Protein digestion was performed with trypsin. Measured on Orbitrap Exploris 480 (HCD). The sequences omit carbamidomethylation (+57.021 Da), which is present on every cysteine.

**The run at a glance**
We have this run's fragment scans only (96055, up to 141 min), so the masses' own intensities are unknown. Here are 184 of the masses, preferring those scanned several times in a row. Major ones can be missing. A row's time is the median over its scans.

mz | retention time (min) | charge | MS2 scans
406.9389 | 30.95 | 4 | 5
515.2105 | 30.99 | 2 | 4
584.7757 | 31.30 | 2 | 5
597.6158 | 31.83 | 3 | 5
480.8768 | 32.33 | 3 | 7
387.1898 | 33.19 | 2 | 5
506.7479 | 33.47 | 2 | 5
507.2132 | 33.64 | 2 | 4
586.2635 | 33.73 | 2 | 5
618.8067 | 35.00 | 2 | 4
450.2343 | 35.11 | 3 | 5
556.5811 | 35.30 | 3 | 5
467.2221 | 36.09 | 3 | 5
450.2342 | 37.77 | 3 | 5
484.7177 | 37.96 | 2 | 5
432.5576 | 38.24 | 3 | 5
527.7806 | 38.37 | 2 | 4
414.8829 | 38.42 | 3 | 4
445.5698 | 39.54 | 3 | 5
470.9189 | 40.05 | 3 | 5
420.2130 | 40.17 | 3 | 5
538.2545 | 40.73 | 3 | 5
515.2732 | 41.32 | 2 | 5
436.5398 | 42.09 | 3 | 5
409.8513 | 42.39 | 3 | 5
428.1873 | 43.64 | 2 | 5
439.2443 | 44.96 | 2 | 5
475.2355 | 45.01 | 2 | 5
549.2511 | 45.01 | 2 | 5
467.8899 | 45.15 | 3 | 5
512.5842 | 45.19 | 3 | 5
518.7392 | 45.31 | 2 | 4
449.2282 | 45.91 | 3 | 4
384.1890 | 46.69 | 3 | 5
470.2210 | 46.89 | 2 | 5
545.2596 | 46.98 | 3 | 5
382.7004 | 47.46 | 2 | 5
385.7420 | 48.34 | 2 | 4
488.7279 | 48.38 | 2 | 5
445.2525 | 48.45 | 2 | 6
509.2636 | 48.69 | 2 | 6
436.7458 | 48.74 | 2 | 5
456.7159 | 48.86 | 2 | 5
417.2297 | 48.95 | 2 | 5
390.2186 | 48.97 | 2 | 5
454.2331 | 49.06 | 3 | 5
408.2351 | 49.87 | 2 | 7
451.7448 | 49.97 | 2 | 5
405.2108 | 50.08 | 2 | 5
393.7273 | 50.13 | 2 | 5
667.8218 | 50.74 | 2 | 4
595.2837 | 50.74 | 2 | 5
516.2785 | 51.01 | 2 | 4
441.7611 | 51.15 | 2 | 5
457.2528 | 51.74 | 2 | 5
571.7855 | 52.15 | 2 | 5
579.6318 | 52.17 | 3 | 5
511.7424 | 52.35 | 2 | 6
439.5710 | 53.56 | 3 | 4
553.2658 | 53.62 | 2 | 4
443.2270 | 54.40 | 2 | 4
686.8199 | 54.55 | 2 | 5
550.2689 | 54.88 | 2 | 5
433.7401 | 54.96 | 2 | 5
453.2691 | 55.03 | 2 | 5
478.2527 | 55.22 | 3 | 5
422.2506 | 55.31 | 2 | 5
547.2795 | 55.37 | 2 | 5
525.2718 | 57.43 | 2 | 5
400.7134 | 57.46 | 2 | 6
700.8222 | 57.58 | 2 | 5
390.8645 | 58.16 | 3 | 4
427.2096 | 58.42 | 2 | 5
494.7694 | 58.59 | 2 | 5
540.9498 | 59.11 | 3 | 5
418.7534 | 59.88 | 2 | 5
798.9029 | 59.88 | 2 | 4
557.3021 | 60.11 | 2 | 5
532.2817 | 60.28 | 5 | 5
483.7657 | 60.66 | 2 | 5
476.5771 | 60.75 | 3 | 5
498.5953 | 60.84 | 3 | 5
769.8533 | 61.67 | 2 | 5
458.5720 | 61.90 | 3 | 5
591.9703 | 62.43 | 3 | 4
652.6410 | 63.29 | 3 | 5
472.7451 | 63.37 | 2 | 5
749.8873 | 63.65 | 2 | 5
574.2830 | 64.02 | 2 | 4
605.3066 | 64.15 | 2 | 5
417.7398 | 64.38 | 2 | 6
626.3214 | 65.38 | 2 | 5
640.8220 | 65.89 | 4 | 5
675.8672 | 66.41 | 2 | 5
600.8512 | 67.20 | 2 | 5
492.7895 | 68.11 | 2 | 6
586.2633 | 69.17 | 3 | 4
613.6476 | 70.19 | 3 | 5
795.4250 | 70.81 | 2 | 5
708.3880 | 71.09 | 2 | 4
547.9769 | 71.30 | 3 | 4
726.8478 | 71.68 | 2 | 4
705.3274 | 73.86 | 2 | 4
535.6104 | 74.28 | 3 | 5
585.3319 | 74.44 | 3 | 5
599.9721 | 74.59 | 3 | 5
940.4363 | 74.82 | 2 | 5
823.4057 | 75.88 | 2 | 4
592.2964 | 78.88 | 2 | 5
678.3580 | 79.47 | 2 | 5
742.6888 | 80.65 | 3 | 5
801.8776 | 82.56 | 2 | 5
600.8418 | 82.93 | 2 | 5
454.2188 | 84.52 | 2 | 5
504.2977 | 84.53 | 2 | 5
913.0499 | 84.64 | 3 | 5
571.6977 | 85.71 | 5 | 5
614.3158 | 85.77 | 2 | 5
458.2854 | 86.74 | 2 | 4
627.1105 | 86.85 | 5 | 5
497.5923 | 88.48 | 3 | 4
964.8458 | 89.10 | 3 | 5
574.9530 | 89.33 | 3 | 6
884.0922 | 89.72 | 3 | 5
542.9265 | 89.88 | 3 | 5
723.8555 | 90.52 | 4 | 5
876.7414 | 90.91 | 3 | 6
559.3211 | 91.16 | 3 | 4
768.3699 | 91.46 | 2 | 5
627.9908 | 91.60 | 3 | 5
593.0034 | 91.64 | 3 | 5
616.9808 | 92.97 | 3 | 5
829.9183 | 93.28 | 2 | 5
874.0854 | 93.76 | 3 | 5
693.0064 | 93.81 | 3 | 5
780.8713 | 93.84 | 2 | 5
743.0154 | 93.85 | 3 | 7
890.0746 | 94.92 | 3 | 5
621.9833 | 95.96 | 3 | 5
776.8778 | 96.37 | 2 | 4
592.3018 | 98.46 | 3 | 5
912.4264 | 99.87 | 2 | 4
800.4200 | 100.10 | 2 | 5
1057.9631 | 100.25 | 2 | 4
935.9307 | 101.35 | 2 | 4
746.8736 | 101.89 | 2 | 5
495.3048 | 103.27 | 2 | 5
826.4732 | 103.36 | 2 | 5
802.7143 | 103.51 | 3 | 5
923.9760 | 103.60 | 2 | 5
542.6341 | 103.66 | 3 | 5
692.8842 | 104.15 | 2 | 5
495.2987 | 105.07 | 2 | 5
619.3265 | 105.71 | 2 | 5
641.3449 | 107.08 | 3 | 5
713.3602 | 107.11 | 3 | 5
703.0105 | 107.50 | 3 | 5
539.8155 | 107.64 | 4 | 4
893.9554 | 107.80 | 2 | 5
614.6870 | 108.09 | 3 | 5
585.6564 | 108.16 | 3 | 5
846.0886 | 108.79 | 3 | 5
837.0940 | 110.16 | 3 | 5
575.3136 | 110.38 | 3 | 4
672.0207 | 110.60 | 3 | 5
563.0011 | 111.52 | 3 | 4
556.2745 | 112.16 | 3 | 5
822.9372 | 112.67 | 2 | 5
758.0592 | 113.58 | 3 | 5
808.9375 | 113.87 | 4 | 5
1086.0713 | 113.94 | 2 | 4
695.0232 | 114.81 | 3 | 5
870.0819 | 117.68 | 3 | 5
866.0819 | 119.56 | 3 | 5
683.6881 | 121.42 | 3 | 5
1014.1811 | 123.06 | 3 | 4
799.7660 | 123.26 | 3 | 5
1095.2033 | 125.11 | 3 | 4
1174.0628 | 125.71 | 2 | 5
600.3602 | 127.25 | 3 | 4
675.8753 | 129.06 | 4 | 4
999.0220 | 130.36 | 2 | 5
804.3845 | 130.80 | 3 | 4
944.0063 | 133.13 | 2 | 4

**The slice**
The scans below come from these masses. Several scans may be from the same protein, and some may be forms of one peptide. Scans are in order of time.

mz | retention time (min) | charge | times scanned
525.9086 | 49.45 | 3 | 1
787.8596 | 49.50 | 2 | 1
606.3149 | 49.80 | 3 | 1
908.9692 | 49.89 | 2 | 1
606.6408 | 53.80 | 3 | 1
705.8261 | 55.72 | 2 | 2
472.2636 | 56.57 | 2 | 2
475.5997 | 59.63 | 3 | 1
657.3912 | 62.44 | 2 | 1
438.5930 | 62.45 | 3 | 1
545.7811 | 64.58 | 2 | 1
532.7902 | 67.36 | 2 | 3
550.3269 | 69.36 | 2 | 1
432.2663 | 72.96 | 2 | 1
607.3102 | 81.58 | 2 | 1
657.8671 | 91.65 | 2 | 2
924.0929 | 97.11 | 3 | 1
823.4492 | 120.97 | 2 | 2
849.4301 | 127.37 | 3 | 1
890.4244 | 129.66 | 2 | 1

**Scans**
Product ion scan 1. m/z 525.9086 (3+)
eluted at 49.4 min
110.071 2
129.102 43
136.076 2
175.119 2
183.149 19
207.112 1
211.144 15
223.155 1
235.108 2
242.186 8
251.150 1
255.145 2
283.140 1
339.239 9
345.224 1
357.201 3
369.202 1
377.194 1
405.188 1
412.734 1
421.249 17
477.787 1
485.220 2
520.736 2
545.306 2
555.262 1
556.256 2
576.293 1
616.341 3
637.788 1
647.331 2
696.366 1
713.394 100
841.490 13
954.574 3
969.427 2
Peak identities:
| m/z | ion |
|---|---|
| 175.119 | y1 |
| 369.202 | y3 |
| 555.262 | y5 |
| 969.427 | y10 |
| 485.220 | y10(2+) |
| 520.736 | y11(2+) |
| 556.256 | y12(2+) |
| 637.788 | y13(2+) |
| 283.140 | b4-H2O |
| 110.071 | Imm-H |
| 136.076 | Imm-Y |
Best hit: GGSVYAAGGGGWADHGR picked at isotope +1
Probability: 0.90

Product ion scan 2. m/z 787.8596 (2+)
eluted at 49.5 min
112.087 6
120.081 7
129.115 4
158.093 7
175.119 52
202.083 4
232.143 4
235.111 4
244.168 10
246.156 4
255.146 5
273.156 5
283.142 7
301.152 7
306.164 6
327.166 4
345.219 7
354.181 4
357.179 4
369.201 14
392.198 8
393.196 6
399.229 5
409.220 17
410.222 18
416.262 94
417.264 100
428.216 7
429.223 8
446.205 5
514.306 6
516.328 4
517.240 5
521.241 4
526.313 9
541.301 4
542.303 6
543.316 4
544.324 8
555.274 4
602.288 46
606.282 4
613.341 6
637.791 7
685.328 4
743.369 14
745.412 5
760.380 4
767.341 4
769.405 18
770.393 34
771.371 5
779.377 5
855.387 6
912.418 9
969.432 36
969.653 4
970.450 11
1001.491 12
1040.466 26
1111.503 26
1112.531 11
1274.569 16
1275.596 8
Peak identities:
| m/z | ion |
|---|---|
| 175.119 | y1 |
| 232.143 | y2 |
| 369.201 | y3 |
| 555.274 | y5 |
| 855.387 | y8 |
| 912.418 | y9 |
| 969.432 | y10 |
| 1040.466 | y11 |
| 1111.503 | y12 |
| 1274.569 | y13 |
| 637.791 | y13(2+) |
| 202.083 | b3 |
| 301.152 | b4 |
| 606.282 | b7 |
| 158.093 | y1-NH3 |
| 283.142 | b4-H2O |
| 446.205 | b5-H2O |
| 517.240 | b6-H2O |
| 273.156 | a4 |
| 112.087 | Imm-R-NH3 |
| 129.115 | Imm-R |
Best hit: GGSVYAAGGGGWADHGR
Probability: 0.99

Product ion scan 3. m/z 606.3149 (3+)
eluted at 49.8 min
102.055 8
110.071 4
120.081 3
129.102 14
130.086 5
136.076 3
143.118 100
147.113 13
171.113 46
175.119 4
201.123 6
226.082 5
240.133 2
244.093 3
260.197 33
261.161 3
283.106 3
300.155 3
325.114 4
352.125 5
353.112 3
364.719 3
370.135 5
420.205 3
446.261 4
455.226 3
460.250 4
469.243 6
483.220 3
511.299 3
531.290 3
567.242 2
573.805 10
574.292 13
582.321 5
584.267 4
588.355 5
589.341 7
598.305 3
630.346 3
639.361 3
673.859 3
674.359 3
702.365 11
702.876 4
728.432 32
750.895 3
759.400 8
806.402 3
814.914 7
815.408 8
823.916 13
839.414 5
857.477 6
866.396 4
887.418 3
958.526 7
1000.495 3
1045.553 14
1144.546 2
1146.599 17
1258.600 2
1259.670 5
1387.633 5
Peak identities:
| m/z | ion |
|---|---|
| 147.113 | y1 |
| 260.197 | y2 |
| 446.261 | y4 |
| 728.432 | y7 |
| 364.719 | y7(2+) |
| 857.477 | y8 |
| 958.526 | y9 |
| 1045.553 | y10 |
| 1146.599 | y11 |
| 573.805 | y11(2+) |
| 1259.670 | y12 |
| 630.346 | y12(2+) |
| 673.859 | y13(2+) |
| 702.365 | y14(2+) |
| 759.400 | y15(2+) |
| 823.916 | y16(2+) |
| 171.113 | b2 |
| 300.155 | b3 |
| 129.102 | y1-H2O |
| 130.086 | y1-NH3 |
| 814.914 | y16-H2O(2+) |
| 815.408 | y16-NH3(2+) |
| 143.118 | a2 |
| 201.123 | internal SL |
| 226.082 | internal EN-H2O |
| 244.093 | internal EN |
| 469.243 | internal PGKAD |
| 582.321 | internal PGKADI |
| 102.055 | Imm-E |
| 674.359 | y13(2+) M+1 |
Best hit: AVENGSLTSTEPGKADIK
Probability: 0.99

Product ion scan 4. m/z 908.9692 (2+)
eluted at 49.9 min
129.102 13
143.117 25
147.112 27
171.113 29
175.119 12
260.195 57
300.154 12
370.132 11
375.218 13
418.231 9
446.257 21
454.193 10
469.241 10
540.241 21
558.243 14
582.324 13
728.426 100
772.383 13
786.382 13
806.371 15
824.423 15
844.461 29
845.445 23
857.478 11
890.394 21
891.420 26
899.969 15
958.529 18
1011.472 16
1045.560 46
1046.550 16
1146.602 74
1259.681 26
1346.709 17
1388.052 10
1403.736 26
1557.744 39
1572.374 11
Same neutral mass as scan 3, at another charge and at about the same time. Recurring here: that scan's y2, y4, y7, y8, y9, y10, y11 and y12.
Peak identities:
| m/z | ion |
|---|---|
| 147.112 | y1 |
| 260.195 | y2 |
| 375.218 | y3 |
| 446.257 | y4 |
| 728.426 | y7 |
| 857.478 | y8 |
| 958.529 | y9 |
| 1045.560 | y10 |
| 1146.602 | y11 |
| 1259.681 | y12 |
| 1346.709 | y13 |
| 1403.736 | y14 |
| 171.113 | b2 |
| 300.154 | b3 |
| 558.243 | b6 |
| 772.383 | b8 |
| 1557.744 | b16 |
| 129.102 | y1-H2O |
| 454.193 | b5-NH3 |
| 540.241 | b6-H2O |
| 143.117 | a2 |
| 899.969 | precursor-H2O(2+) |
| 469.241 | internal PGKAD |
| 582.324 | internal PGKADI |
Best hit: AVENGSLTSTEPGKADIK
Probability: 0.99

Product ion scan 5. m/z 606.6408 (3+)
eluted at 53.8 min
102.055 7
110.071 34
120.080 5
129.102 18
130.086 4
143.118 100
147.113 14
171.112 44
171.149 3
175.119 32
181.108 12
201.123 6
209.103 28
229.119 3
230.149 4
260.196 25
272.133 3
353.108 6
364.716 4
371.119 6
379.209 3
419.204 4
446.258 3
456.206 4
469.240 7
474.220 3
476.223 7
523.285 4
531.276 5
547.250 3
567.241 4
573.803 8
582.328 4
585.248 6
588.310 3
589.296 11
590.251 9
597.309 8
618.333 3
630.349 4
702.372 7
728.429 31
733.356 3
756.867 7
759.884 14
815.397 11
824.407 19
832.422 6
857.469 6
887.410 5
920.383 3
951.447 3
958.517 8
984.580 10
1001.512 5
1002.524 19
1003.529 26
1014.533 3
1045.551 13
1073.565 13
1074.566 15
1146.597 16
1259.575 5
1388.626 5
Against scan 4, this peptide measures about 0.98 Da heavier. The peaks in common include scan 4's y1, y2, y4, y7, y8, y9, y10 and y11.
Peak identities:
| m/z | ion |
|---|---|
| 147.113 | y1 |
| 260.196 | y2 |
| 446.258 | y4 |
| 728.429 | y7 |
| 364.716 | y7(2+) |
| 857.469 | y8 |
| 958.517 | y9 |
| 1045.551 | y10 |
| 1146.597 | y11 |
| 573.803 | y11(2+) |
| 630.349 | y12(2+) |
| 702.372 | y14(2+) |
| 759.884 | y15(2+) |
| 824.407 | y16(2+) |
| 171.112 | b2 |
| 129.102 | y1-H2O |
| 130.086 | y1-NH3 |
| 815.397 | y16-H2O(2+) |
| 143.118 | a2 |
| 201.123 | internal SL |
| 229.119 | internal VE |
| 469.240 | internal PGKAD |
| 582.328 | internal PGKADI |
| 102.055 | Imm-E |
Best hit: AVEN(deam)GSLTSTEPGKADIK
Probability: 0.99

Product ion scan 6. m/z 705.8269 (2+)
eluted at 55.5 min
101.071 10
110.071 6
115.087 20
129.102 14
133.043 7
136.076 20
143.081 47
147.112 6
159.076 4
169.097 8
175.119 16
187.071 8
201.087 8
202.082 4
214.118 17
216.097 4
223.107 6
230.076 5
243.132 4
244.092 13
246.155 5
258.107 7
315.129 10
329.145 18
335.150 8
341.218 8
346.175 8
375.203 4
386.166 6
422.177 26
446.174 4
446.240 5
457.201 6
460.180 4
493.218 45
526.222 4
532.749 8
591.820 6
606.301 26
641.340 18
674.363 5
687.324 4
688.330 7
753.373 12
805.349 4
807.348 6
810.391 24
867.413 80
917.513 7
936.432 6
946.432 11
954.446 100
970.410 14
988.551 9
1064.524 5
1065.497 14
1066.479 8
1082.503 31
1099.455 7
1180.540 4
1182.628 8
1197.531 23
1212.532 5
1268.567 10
Peak identities:
| m/z | ion |
|---|---|
| 175.119 | y1 |
| 335.150 | y2 |
| 422.177 | y3 |
| 493.218 | y4 |
| 606.301 | y5 |
| 753.373 | y6 |
| 810.391 | y7 |
| 867.413 | y8 |
| 954.446 | y9 |
| 1082.503 | y10 |
| 1197.531 | y11 |
| 1268.567 | y12 |
| 143.081 | b2 |
| 214.118 | b3 |
| 329.145 | b4 |
| 457.201 | b5 |
| 805.349 | b9 |
| 936.432 | y9-H2O |
| 532.749 | y10-H2O(2+) |
| 526.222 | b6-H2O |
| 115.087 | a2 |
| 159.076 | internal AS |
| 187.071 | internal AD |
| 202.082 | internal SGG |
| 216.097 | internal QS |
| 244.092 | internal DQ |
| 258.107 | internal AAD |
| 315.129 | internal ADQ |
| 375.203 | internal GGFI |
| 386.166 | internal AADQ |
| 101.071 | Imm-Q |
| 133.043 | Imm-C(cam) |
Best hit: AAADQSGGFIASCR
Probability: 0.99

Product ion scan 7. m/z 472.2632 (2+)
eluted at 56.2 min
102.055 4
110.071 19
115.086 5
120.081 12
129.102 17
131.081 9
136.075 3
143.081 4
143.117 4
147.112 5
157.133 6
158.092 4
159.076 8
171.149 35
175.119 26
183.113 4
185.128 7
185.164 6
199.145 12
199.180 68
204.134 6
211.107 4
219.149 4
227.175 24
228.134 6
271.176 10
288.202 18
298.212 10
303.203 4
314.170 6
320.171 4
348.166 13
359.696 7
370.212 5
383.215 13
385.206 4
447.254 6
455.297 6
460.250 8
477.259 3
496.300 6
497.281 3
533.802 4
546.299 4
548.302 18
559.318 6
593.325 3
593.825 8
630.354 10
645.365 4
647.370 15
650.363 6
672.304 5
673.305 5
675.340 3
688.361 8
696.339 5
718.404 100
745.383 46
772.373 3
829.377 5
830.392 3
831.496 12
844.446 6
Peak identities:
| m/z | ion |
|---|---|
| 175.119 | y1 |
| 288.202 | y2 |
| 460.250 | y4 |
| 559.318 | y5 |
| 630.354 | y6 |
| 745.383 | y7 |
| 844.446 | y8 |
| 199.145 | b2 |
| 314.170 | b3 |
| 385.206 | b4 |
| 158.092 | y1-NH3 |
| 271.176 | y2-NH3 |
| 171.149 | a2 |
| 228.134 | internal AVG |
Best hit: VVDAVGDIR
Probability: 0.99
Looks chimeric with: IIAVTGSVGK (2+), giving y1 147.112, y2 204.134, b2 227.175, b3 298.212, y3 303.203, y5 447.254, y6 548.302, y7 647.370, y8 718.404, y9 831.496

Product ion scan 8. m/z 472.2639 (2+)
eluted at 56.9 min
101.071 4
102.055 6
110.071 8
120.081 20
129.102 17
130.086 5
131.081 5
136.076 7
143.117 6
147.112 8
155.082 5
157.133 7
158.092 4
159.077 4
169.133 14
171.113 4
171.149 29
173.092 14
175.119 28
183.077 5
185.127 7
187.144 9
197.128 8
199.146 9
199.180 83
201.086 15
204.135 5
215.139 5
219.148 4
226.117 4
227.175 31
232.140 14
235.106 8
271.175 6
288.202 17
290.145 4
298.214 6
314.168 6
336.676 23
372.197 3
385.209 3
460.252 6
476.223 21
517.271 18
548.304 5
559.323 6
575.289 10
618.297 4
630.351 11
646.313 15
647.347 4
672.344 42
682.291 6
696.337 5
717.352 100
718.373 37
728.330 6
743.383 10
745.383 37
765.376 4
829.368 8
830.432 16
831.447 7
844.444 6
Same precursor as scan 7. The peaks in common include scan 7's b4, y1, y2, y4, y5, y6, y7 and y8.
Peak identities:
| m/z | ion |
|---|---|
| 175.119 | y1 |
| 288.202 | y2 |
| 460.252 | y4 |
| 559.323 | y5 |
| 630.351 | y6 |
| 745.383 | y7 |
| 844.444 | y8 |
| 199.146 | b2 |
| 314.168 | b3 |
| 385.209 | b4 |
| 158.092 | y1-NH3 |
| 271.175 | y2-NH3 |
| 171.149 | a2 |
Best hit: VVDAVGDIR
Probability: 0.99
Looks chimeric with: EAAPVWDR (2+), giving b2 201.086, y2 290.145, y3 476.223, y4 575.289, y5 672.344, y6 743.383

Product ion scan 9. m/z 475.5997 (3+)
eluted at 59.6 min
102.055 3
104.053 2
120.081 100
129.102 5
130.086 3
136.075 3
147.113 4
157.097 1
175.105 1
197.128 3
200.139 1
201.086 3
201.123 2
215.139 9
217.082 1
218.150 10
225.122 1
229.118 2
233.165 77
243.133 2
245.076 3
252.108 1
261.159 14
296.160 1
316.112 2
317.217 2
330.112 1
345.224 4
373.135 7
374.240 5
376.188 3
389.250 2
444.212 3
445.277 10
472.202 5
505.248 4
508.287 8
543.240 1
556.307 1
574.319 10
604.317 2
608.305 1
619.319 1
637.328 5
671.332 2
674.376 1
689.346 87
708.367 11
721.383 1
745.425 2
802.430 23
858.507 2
Peak identities:
| m/z | ion |
|---|---|
| 389.250 | y3 |
| 674.376 | y6 |
| 745.425 | y7 |
| 858.507 | y8 |
| 175.105 | a2 |
| 102.055 | Imm-E |
Best hit: TTGGHILAEGVITR
Probability: 0.90
Looks chimeric with: FLDEAGVAK (2+), giving y1 147.113, y2 218.150, b2 261.159, y3 317.217, y4 374.240, b3 376.188, y5 445.277, y6 574.319, y7 689.346, y8 802.430

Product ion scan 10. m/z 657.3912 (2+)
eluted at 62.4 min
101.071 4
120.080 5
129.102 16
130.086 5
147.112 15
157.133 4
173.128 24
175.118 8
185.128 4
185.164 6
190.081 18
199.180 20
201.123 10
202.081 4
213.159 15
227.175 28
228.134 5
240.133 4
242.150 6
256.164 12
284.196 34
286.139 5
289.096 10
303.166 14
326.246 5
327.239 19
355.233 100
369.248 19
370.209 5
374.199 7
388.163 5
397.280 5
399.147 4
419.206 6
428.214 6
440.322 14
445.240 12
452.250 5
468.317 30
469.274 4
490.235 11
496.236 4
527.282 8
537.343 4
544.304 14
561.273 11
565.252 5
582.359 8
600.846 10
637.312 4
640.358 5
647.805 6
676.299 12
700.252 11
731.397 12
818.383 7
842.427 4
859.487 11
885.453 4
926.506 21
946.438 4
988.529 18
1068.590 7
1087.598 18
Peak identities:
| m/z | ion |
|---|---|
| 147.112 | y1 |
| 731.397 | y7 |
| 859.487 | y8 |
| 988.529 | y9 |
| 1087.598 | y10 |
| 544.304 | y10(2+) |
| 600.846 | y11(2+) |
| 227.175 | b2 |
| 326.246 | b3 |
| 926.506 | b8 |
| 1068.590 | b10 |
| 129.102 | y1-H2O |
| 130.086 | y1-NH3 |
| 199.180 | a2 |
| 242.150 | internal AAV |
Best hit: ILVEKDVEAAVK
Probability: 0.99

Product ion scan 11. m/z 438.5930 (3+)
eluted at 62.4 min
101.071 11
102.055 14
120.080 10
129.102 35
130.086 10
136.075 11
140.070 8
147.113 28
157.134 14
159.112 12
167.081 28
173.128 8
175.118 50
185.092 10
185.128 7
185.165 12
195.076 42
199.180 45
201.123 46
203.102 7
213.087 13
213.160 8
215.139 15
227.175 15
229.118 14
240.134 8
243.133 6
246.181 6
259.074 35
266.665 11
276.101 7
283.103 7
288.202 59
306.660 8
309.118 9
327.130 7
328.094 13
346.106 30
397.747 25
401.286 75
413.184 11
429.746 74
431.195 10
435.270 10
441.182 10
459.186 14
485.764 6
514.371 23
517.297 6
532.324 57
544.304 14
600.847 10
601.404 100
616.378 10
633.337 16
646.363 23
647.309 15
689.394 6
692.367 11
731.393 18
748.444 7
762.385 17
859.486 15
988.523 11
Same neutral mass as scan 10, in a different charge state and at about the same time. Shared peaks include that scan's b2, y1, y7, y8, y9, y10(2+) and y11(2+).
Peak identities:
| m/z | ion |
|---|---|
| 147.113 | y1 |
| 246.181 | y2 |
| 159.112 | y3(2+) |
| 517.297 | y5 |
| 731.393 | y7 |
| 859.486 | y8 |
| 988.523 | y9 |
| 544.304 | y10(2+) |
| 600.847 | y11(2+) |
| 227.175 | b2 |
| 129.102 | y1-H2O |
| 130.086 | y1-NH3 |
| 485.764 | y9-H2O(2+) |
| 199.180 | a2 |
| 102.055 | Imm-E |
Best hit: ILVEKDVEAAVK
Probability: 0.99

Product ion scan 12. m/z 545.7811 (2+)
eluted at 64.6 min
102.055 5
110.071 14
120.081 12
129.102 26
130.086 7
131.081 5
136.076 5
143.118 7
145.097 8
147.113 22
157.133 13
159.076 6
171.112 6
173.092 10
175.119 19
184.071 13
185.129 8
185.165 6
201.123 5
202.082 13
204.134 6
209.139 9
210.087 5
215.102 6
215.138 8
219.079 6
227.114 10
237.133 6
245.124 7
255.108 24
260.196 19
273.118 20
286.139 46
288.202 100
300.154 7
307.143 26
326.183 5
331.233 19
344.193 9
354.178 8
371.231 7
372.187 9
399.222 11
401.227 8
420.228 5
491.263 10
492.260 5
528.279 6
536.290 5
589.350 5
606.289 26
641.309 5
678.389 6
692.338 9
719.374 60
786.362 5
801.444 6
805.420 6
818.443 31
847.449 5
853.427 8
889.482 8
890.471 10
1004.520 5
Peak identities:
| m/z | ion |
|---|---|
| 147.113 | y1 |
| 307.143 | y2 |
| 420.228 | y3 |
| 491.263 | y4 |
| 606.289 | y5 |
| 719.374 | y6 |
| 818.443 | y7 |
| 889.482 | y8 |
| 202.082 | b3 |
| 273.118 | b4 |
| 372.187 | b5 |
| 129.102 | y1-H2O |
| 130.086 | y1-NH3 |
| 184.071 | b3-H2O |
| 255.108 | b4-H2O |
| 354.178 | b5-H2O |
| 245.124 | a4 |
| 344.193 | a5 |
| 300.154 | internal IDA |
| 399.222 | internal AVID |
Best hit: GGSAVIDAICK
Probability: 0.99

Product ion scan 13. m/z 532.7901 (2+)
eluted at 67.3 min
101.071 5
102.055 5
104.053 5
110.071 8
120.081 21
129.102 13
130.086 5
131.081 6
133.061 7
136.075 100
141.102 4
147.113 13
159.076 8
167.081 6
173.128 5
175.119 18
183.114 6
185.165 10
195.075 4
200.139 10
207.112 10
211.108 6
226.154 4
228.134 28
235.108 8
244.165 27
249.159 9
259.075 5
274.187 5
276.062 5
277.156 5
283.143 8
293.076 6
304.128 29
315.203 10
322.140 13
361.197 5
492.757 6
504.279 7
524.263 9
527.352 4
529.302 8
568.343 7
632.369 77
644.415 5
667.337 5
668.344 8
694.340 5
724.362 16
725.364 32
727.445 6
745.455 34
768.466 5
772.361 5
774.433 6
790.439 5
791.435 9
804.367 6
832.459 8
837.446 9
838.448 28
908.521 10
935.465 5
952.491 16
Peak identities:
| m/z | ion |
|---|---|
| 175.119 | y1 |
| 274.187 | y2 |
| 504.279 | y4 |
| 667.337 | y5 |
| 724.362 | y6 |
| 837.446 | y7 |
| 228.134 | b2 |
| 211.108 | b2-NH3 |
| 200.139 | a2 |
| 304.128 | internal GYT-H2O |
| 322.140 | internal GYT |
| 102.055 | Imm-E |
| 136.075 | Imm-Y |
Best hit: INLGYTEVR
Probability: 0.99

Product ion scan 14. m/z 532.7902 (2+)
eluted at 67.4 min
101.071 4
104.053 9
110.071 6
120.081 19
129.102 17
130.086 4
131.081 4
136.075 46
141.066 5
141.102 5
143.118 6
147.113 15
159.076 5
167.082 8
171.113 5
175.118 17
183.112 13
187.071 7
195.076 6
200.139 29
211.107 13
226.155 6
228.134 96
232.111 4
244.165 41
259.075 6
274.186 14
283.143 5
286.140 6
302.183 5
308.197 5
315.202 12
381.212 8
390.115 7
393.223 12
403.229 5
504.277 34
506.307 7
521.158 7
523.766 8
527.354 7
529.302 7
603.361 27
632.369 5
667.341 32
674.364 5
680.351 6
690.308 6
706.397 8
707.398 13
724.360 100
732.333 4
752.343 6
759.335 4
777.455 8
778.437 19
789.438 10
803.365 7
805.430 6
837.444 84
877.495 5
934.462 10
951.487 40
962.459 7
Same precursor as scan 13 and at about the same time. The peaks in common include scan 13's b2, y1, y2, y4, y5, y6 and y7.
Peak identities:
| m/z | ion |
|---|---|
| 175.118 | y1 |
| 274.186 | y2 |
| 403.229 | y3 |
| 504.277 | y4 |
| 667.341 | y5 |
| 724.360 | y6 |
| 837.444 | y7 |
| 951.487 | y8 |
| 228.134 | b2 |
| 934.462 | y8-NH3 |
| 211.107 | b2-NH3 |
| 381.212 | b4-NH3 |
| 200.139 | a2 |
| 143.118 | internal LG-CO |
| 171.113 | internal LG |
| 136.075 | Imm-Y |
Best hit: INLGYTEVR
Probability: 0.99

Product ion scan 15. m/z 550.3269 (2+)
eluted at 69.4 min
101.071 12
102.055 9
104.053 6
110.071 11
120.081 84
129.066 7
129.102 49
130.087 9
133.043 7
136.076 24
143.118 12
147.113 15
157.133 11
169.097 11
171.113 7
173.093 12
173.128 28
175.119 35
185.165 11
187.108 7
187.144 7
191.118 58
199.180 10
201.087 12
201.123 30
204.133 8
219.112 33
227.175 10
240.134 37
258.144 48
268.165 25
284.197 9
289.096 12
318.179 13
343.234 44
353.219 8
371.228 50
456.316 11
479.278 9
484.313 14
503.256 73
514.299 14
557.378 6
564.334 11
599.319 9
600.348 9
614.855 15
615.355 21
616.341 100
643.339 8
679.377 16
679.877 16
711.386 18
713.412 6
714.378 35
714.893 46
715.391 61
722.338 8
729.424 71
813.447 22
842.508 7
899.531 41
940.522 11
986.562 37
Peak identities:
| m/z | ion |
|---|---|
| 147.113 | y1 |
| 204.133 | y2 |
| 318.179 | y3 |
| 503.256 | y5 |
| 616.341 | y6 |
| 729.424 | y7 |
| 842.508 | y8 |
| 899.531 | y9 |
| 986.562 | y10 |
| 201.123 | b2 |
| 258.144 | b3 |
| 371.228 | b4 |
| 484.313 | b5 |
| 129.102 | y1-H2O |
| 130.087 | y1-NH3 |
| 187.108 | y2-NH3 |
| 599.319 | y6-NH3 |
| 240.134 | b3-H2O |
| 353.219 | b4-H2O |
| 173.128 | a2 |
| 343.234 | a4 |
| 456.316 | a5 |
| 143.118 | internal GL-CO |
| 171.113 | internal GL |
| 199.180 | internal LI-CO |
| 227.175 | internal LI |
| 284.197 | internal GLI |
| 101.071 | Imm-Q |
Best hit: LSGLIIGQNGK
Probability: 0.99

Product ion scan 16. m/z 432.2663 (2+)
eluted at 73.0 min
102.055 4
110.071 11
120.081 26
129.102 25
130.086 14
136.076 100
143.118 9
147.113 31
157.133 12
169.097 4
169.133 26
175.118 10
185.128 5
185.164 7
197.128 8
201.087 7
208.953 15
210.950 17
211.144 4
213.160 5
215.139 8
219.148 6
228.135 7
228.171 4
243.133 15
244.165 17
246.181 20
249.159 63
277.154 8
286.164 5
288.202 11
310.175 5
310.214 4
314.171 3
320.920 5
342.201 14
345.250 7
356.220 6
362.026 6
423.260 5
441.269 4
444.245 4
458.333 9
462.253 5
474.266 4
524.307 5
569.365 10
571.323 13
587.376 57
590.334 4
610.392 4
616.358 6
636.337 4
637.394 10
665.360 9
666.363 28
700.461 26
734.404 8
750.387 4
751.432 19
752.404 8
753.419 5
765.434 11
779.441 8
Peak identities:
| m/z | ion |
|---|---|
| 147.113 | y1 |
| 246.181 | y2 |
| 345.250 | y3 |
| 458.333 | y4 |
| 587.376 | y5 |
| 700.461 | y6 |
| 277.154 | b2 |
| 129.102 | y1-H2O |
| 130.086 | y1-NH3 |
| 228.171 | y2-H2O |
| 569.365 | y5-H2O |
| 249.159 | a2 |
| 423.260 | precursor-H2O(2+) |
| 185.164 | internal LV-CO |
| 213.160 | internal LV |
| 215.139 | internal IE-CO |
| 243.133 | internal IE |
| 342.201 | internal ELV |
| 356.220 | internal IEL |
| 441.269 | internal ELVV |
| 102.055 | Imm-E |
| 136.076 | Imm-Y |
Best hit: YIELVVK
Probability: 0.99

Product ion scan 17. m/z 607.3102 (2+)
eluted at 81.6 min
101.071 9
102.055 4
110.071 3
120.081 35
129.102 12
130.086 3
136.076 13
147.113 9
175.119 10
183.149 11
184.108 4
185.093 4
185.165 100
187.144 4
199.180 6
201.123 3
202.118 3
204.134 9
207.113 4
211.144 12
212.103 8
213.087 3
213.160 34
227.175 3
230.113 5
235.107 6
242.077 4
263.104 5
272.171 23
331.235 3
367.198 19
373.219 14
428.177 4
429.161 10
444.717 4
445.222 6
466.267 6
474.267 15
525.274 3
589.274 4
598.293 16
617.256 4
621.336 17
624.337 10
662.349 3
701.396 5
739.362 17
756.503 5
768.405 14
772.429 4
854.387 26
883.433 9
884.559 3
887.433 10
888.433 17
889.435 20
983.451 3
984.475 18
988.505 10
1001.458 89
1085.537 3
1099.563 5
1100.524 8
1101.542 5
Peak identities:
| m/z | ion |
|---|---|
| 147.113 | y1 |
| 204.134 | y2 |
| 367.198 | y3 |
| 466.267 | y4 |
| 624.337 | y6 |
| 739.362 | y7 |
| 854.387 | y8 |
| 1001.458 | y9 |
| 1100.524 | y10 |
| 213.160 | b2 |
| 129.102 | y1-H2O |
| 130.086 | y1-NH3 |
| 983.451 | y9-H2O |
| 185.165 | a2 |
| 201.123 | internal TV |
| 235.107 | internal FD-CO |
| 263.104 | internal FD |
| 120.081 | Imm-F |
| 136.076 | Imm-Y |
Best hit: LVFDDGTVYGK
Probability: 0.99

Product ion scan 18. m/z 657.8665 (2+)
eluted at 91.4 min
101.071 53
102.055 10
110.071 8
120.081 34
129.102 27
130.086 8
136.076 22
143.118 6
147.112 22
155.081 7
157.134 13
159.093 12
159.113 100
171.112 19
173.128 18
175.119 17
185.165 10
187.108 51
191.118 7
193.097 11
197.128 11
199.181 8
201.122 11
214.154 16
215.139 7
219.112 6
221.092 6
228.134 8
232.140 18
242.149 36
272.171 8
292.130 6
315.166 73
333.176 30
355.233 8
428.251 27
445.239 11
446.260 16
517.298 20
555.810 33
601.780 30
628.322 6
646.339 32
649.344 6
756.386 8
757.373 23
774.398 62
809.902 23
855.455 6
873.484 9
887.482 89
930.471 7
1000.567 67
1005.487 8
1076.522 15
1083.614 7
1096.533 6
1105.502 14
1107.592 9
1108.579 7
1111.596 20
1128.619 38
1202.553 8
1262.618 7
Peak identities:
| m/z | ion |
|---|---|
| 147.112 | y1 |
| 333.176 | y3 |
| 446.260 | y4 |
| 517.298 | y5 |
| 646.339 | y6 |
| 774.398 | y7 |
| 887.482 | y8 |
| 1000.567 | y9 |
| 1128.619 | y10 |
| 187.108 | b2 |
| 315.166 | b3 |
| 428.251 | b4 |
| 129.102 | y1-H2O |
| 130.086 | y1-NH3 |
| 756.386 | y7-H2O |
| 757.373 | y7-NH3 |
| 1111.596 | y10-NH3 |
| 555.810 | y10-H2O(2+) |
| 159.113 | a2 |
| 143.118 | internal LG-CO |
| 171.112 | internal LG |
| 214.154 | internal QL-CO |
| 228.134 | internal VQ |
| 242.149 | internal QL |
| 355.233 | internal QLL |
| 101.071 | Imm-Q |
| 102.055 | Imm-E |
Best hit: SVQLLQEALGEK
Probability: 0.99

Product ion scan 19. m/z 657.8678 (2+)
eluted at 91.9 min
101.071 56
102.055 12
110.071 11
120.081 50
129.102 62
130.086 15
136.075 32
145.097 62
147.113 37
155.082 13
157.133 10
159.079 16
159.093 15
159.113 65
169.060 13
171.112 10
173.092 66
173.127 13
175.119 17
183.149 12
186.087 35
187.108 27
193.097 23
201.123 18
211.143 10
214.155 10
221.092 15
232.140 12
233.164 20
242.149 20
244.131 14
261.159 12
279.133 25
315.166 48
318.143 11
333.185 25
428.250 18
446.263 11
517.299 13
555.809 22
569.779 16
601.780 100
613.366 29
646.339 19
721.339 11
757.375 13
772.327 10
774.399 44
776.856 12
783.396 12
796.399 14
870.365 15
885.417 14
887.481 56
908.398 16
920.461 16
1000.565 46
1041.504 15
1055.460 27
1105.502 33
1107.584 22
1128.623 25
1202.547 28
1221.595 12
The same precursor as scan 18 and at about the same time. Shared peaks include that scan's y1, y4, y5, y6, y7, y8, y9 and y10.
Peak identities:
| m/z | ion |
|---|---|
| 147.113 | y1 |
| 446.263 | y4 |
| 517.299 | y5 |
| 646.339 | y6 |
| 774.399 | y7 |
| 887.481 | y8 |
| 1000.565 | y9 |
| 1128.623 | y10 |
| 187.108 | b2 |
| 315.166 | b3 |
| 428.250 | b4 |
| 129.102 | y1-H2O |
| 130.086 | y1-NH3 |
| 757.375 | y7-NH3 |
| 555.809 | y10-H2O(2+) |
| 159.113 | a2 |
| 242.149 | internal ALG |
| 101.071 | Imm-Q |
| 102.055 | Imm-E |
Best hit: SVQLLQEALGEK
Probability: 0.99

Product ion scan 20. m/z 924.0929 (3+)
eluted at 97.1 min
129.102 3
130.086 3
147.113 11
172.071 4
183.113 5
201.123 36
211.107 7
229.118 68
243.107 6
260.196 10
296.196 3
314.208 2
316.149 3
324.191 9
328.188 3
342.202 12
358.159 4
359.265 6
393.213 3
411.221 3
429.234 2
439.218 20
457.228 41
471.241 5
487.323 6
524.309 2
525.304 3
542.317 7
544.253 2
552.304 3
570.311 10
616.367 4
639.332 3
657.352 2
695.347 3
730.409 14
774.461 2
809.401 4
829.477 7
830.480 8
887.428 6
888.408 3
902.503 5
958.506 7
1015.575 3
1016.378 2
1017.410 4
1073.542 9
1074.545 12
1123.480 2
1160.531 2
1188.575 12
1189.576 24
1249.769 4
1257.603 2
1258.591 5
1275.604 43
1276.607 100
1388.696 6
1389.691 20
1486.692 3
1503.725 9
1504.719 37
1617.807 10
Peak identities: nothing assigned
Best hit: AHPTGDMGSIGMAGSPQQMIQTAVGGN(deam)R
Probability: 0.15
Alternative assignments: GNALGLGFDAMNSNTFSDAPGQAHSYK (0.10); AHPTGDMGSIGMAGSPQQMIQ(deam)TAVGGNR (0.05); AHPTGDMGSIGMAGSPQQ(deam)MIQTAVGGNR (0.05)

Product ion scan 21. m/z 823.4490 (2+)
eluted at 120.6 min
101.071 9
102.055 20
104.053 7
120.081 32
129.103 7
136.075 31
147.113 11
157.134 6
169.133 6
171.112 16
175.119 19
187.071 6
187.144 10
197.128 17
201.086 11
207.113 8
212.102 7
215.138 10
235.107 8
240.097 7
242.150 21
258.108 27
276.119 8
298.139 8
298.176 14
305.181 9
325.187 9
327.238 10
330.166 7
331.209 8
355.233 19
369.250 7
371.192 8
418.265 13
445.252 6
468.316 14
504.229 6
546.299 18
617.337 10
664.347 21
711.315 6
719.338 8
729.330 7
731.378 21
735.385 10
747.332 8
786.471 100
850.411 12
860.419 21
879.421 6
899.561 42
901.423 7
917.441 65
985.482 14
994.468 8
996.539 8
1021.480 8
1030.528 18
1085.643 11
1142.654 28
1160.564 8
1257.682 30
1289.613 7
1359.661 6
Peak identities:
| m/z | ion |
|---|---|
| 147.113 | y1 |
| 305.181 | y3 |
| 418.265 | y4 |
| 786.471 | y8 |
| 899.561 | y9 |
| 1085.643 | y10 |
| 1142.654 | y11 |
| 1257.682 | y12 |
| 276.119 | b3 |
| 504.229 | b5 |
| 747.332 | b7 |
| 860.419 | b8 |
| 129.103 | y1-H2O |
| 258.108 | b3-H2O |
| 371.192 | b4-H2O |
| 719.338 | a7 |
| 298.176 | internal LPS |
| 330.166 | internal TLN(deam) |
| 355.233 | internal AILG |
Best hit: SSTLN(deam)GWLPSAILGTK
Probability: 0.99

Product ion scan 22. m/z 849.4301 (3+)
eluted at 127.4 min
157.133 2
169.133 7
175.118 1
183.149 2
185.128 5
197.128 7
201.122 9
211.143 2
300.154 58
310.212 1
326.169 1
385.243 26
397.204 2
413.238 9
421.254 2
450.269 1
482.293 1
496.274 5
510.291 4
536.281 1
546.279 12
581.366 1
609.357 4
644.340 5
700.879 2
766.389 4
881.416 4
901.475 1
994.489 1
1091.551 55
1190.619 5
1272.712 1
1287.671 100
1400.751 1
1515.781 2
Peak identities:
| m/z | ion |
|---|---|
| 175.118 | y1 |
| 901.475 | y9 |
Best hit: DVASGIEYDAAAVALAQADADVALAR
Probability: 0.25

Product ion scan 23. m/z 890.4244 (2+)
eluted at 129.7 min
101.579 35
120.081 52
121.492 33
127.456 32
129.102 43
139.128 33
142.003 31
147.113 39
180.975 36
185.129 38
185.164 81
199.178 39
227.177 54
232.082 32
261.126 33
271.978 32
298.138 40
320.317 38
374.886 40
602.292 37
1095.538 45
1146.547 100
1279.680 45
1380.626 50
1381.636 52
Peak identities: nothing assigned
Best hit: not identified

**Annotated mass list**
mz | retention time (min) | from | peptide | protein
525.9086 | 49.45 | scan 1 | GGSVYAAGGGGWADHGR picked at isotope +1 | DUF917 family protein (Q1MME5)
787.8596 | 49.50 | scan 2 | GGSVYAAGGGGWADHGR | DUF917 family protein (Q1MME5)
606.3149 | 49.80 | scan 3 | AVENGSLTSTEPGKADIK | HlyD family protein (Q1MFW8)
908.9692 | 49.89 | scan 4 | AVENGSLTSTEPGKADIK | HlyD family protein (Q1MFW8)
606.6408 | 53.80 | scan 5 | AVEN(deam)GSLTSTEPGKADIK | HlyD family protein (Q1MFW8)
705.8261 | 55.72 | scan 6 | AAADQSGGFIASCR | DUF917 family protein (Q1MME5)
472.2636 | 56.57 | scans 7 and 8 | VVDAVGDIR | DUF917 family protein (Q1MME5)
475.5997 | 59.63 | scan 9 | TTGGHILAEGVITR | DUF917 family protein (Q1MME5)
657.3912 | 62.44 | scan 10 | ILVEKDVEAAVK | DUF917 family protein (Q1MME5)
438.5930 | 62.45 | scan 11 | ILVEKDVEAAVK | DUF917 family protein (Q1MME5)
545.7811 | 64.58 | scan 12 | GGSAVIDAICK | DUF917 family protein (Q1MME5)
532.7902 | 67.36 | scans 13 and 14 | INLGYTEVR | HlyD family protein (Q1MFW8)
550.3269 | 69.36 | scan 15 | LSGLIIGQNGK | DUF917 family protein (Q1MME5)
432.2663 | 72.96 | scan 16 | YIELVVK | DUF917 family protein (Q1MME5)
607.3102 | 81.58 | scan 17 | LVFDDGTVYGK | HlyD family protein (Q1MFW8)
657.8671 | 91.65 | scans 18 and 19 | SVQLLQEALGEK | DUF917 family protein (Q1MME5)
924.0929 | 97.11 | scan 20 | AHPTGDMGSIGMAGSPQQMIQTAVGGN(deam)R (only a guess) | DUF917 family protein (Q1MME5), if the peptide is right
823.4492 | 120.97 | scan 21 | SSTLN(deam)GWLPSAILGTK | DUF917 family protein (Q1MME5)
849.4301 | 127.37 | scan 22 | DVASGIEYDAAAVALAQADADVALAR (only a guess) | HlyD family protein (Q1MFW8), if the peptide is right
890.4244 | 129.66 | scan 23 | unknown | -

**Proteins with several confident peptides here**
- Scans 1, 2, 6, 7, 8, 9, 10, 11, 12, 15, 16, 18, 19 and 21: 10 peptides of DUF917 family protein (RL0366, Q1MME5, Rhizobium johnstonii). These scans cover residues 4-32, 83-130, 163-169, 181-194 and 228-252 of its 365 residues. Scan 20 may belong here too.
- Scans 3, 4, 5, 13, 14 and 17: 3 peptides of HlyD family protein (RL2667, Q1MFW8, Rhizobium johnstonii). These scans cover residues 181-189 and 241-269 of its 405 residues. Scan 22 may belong here too.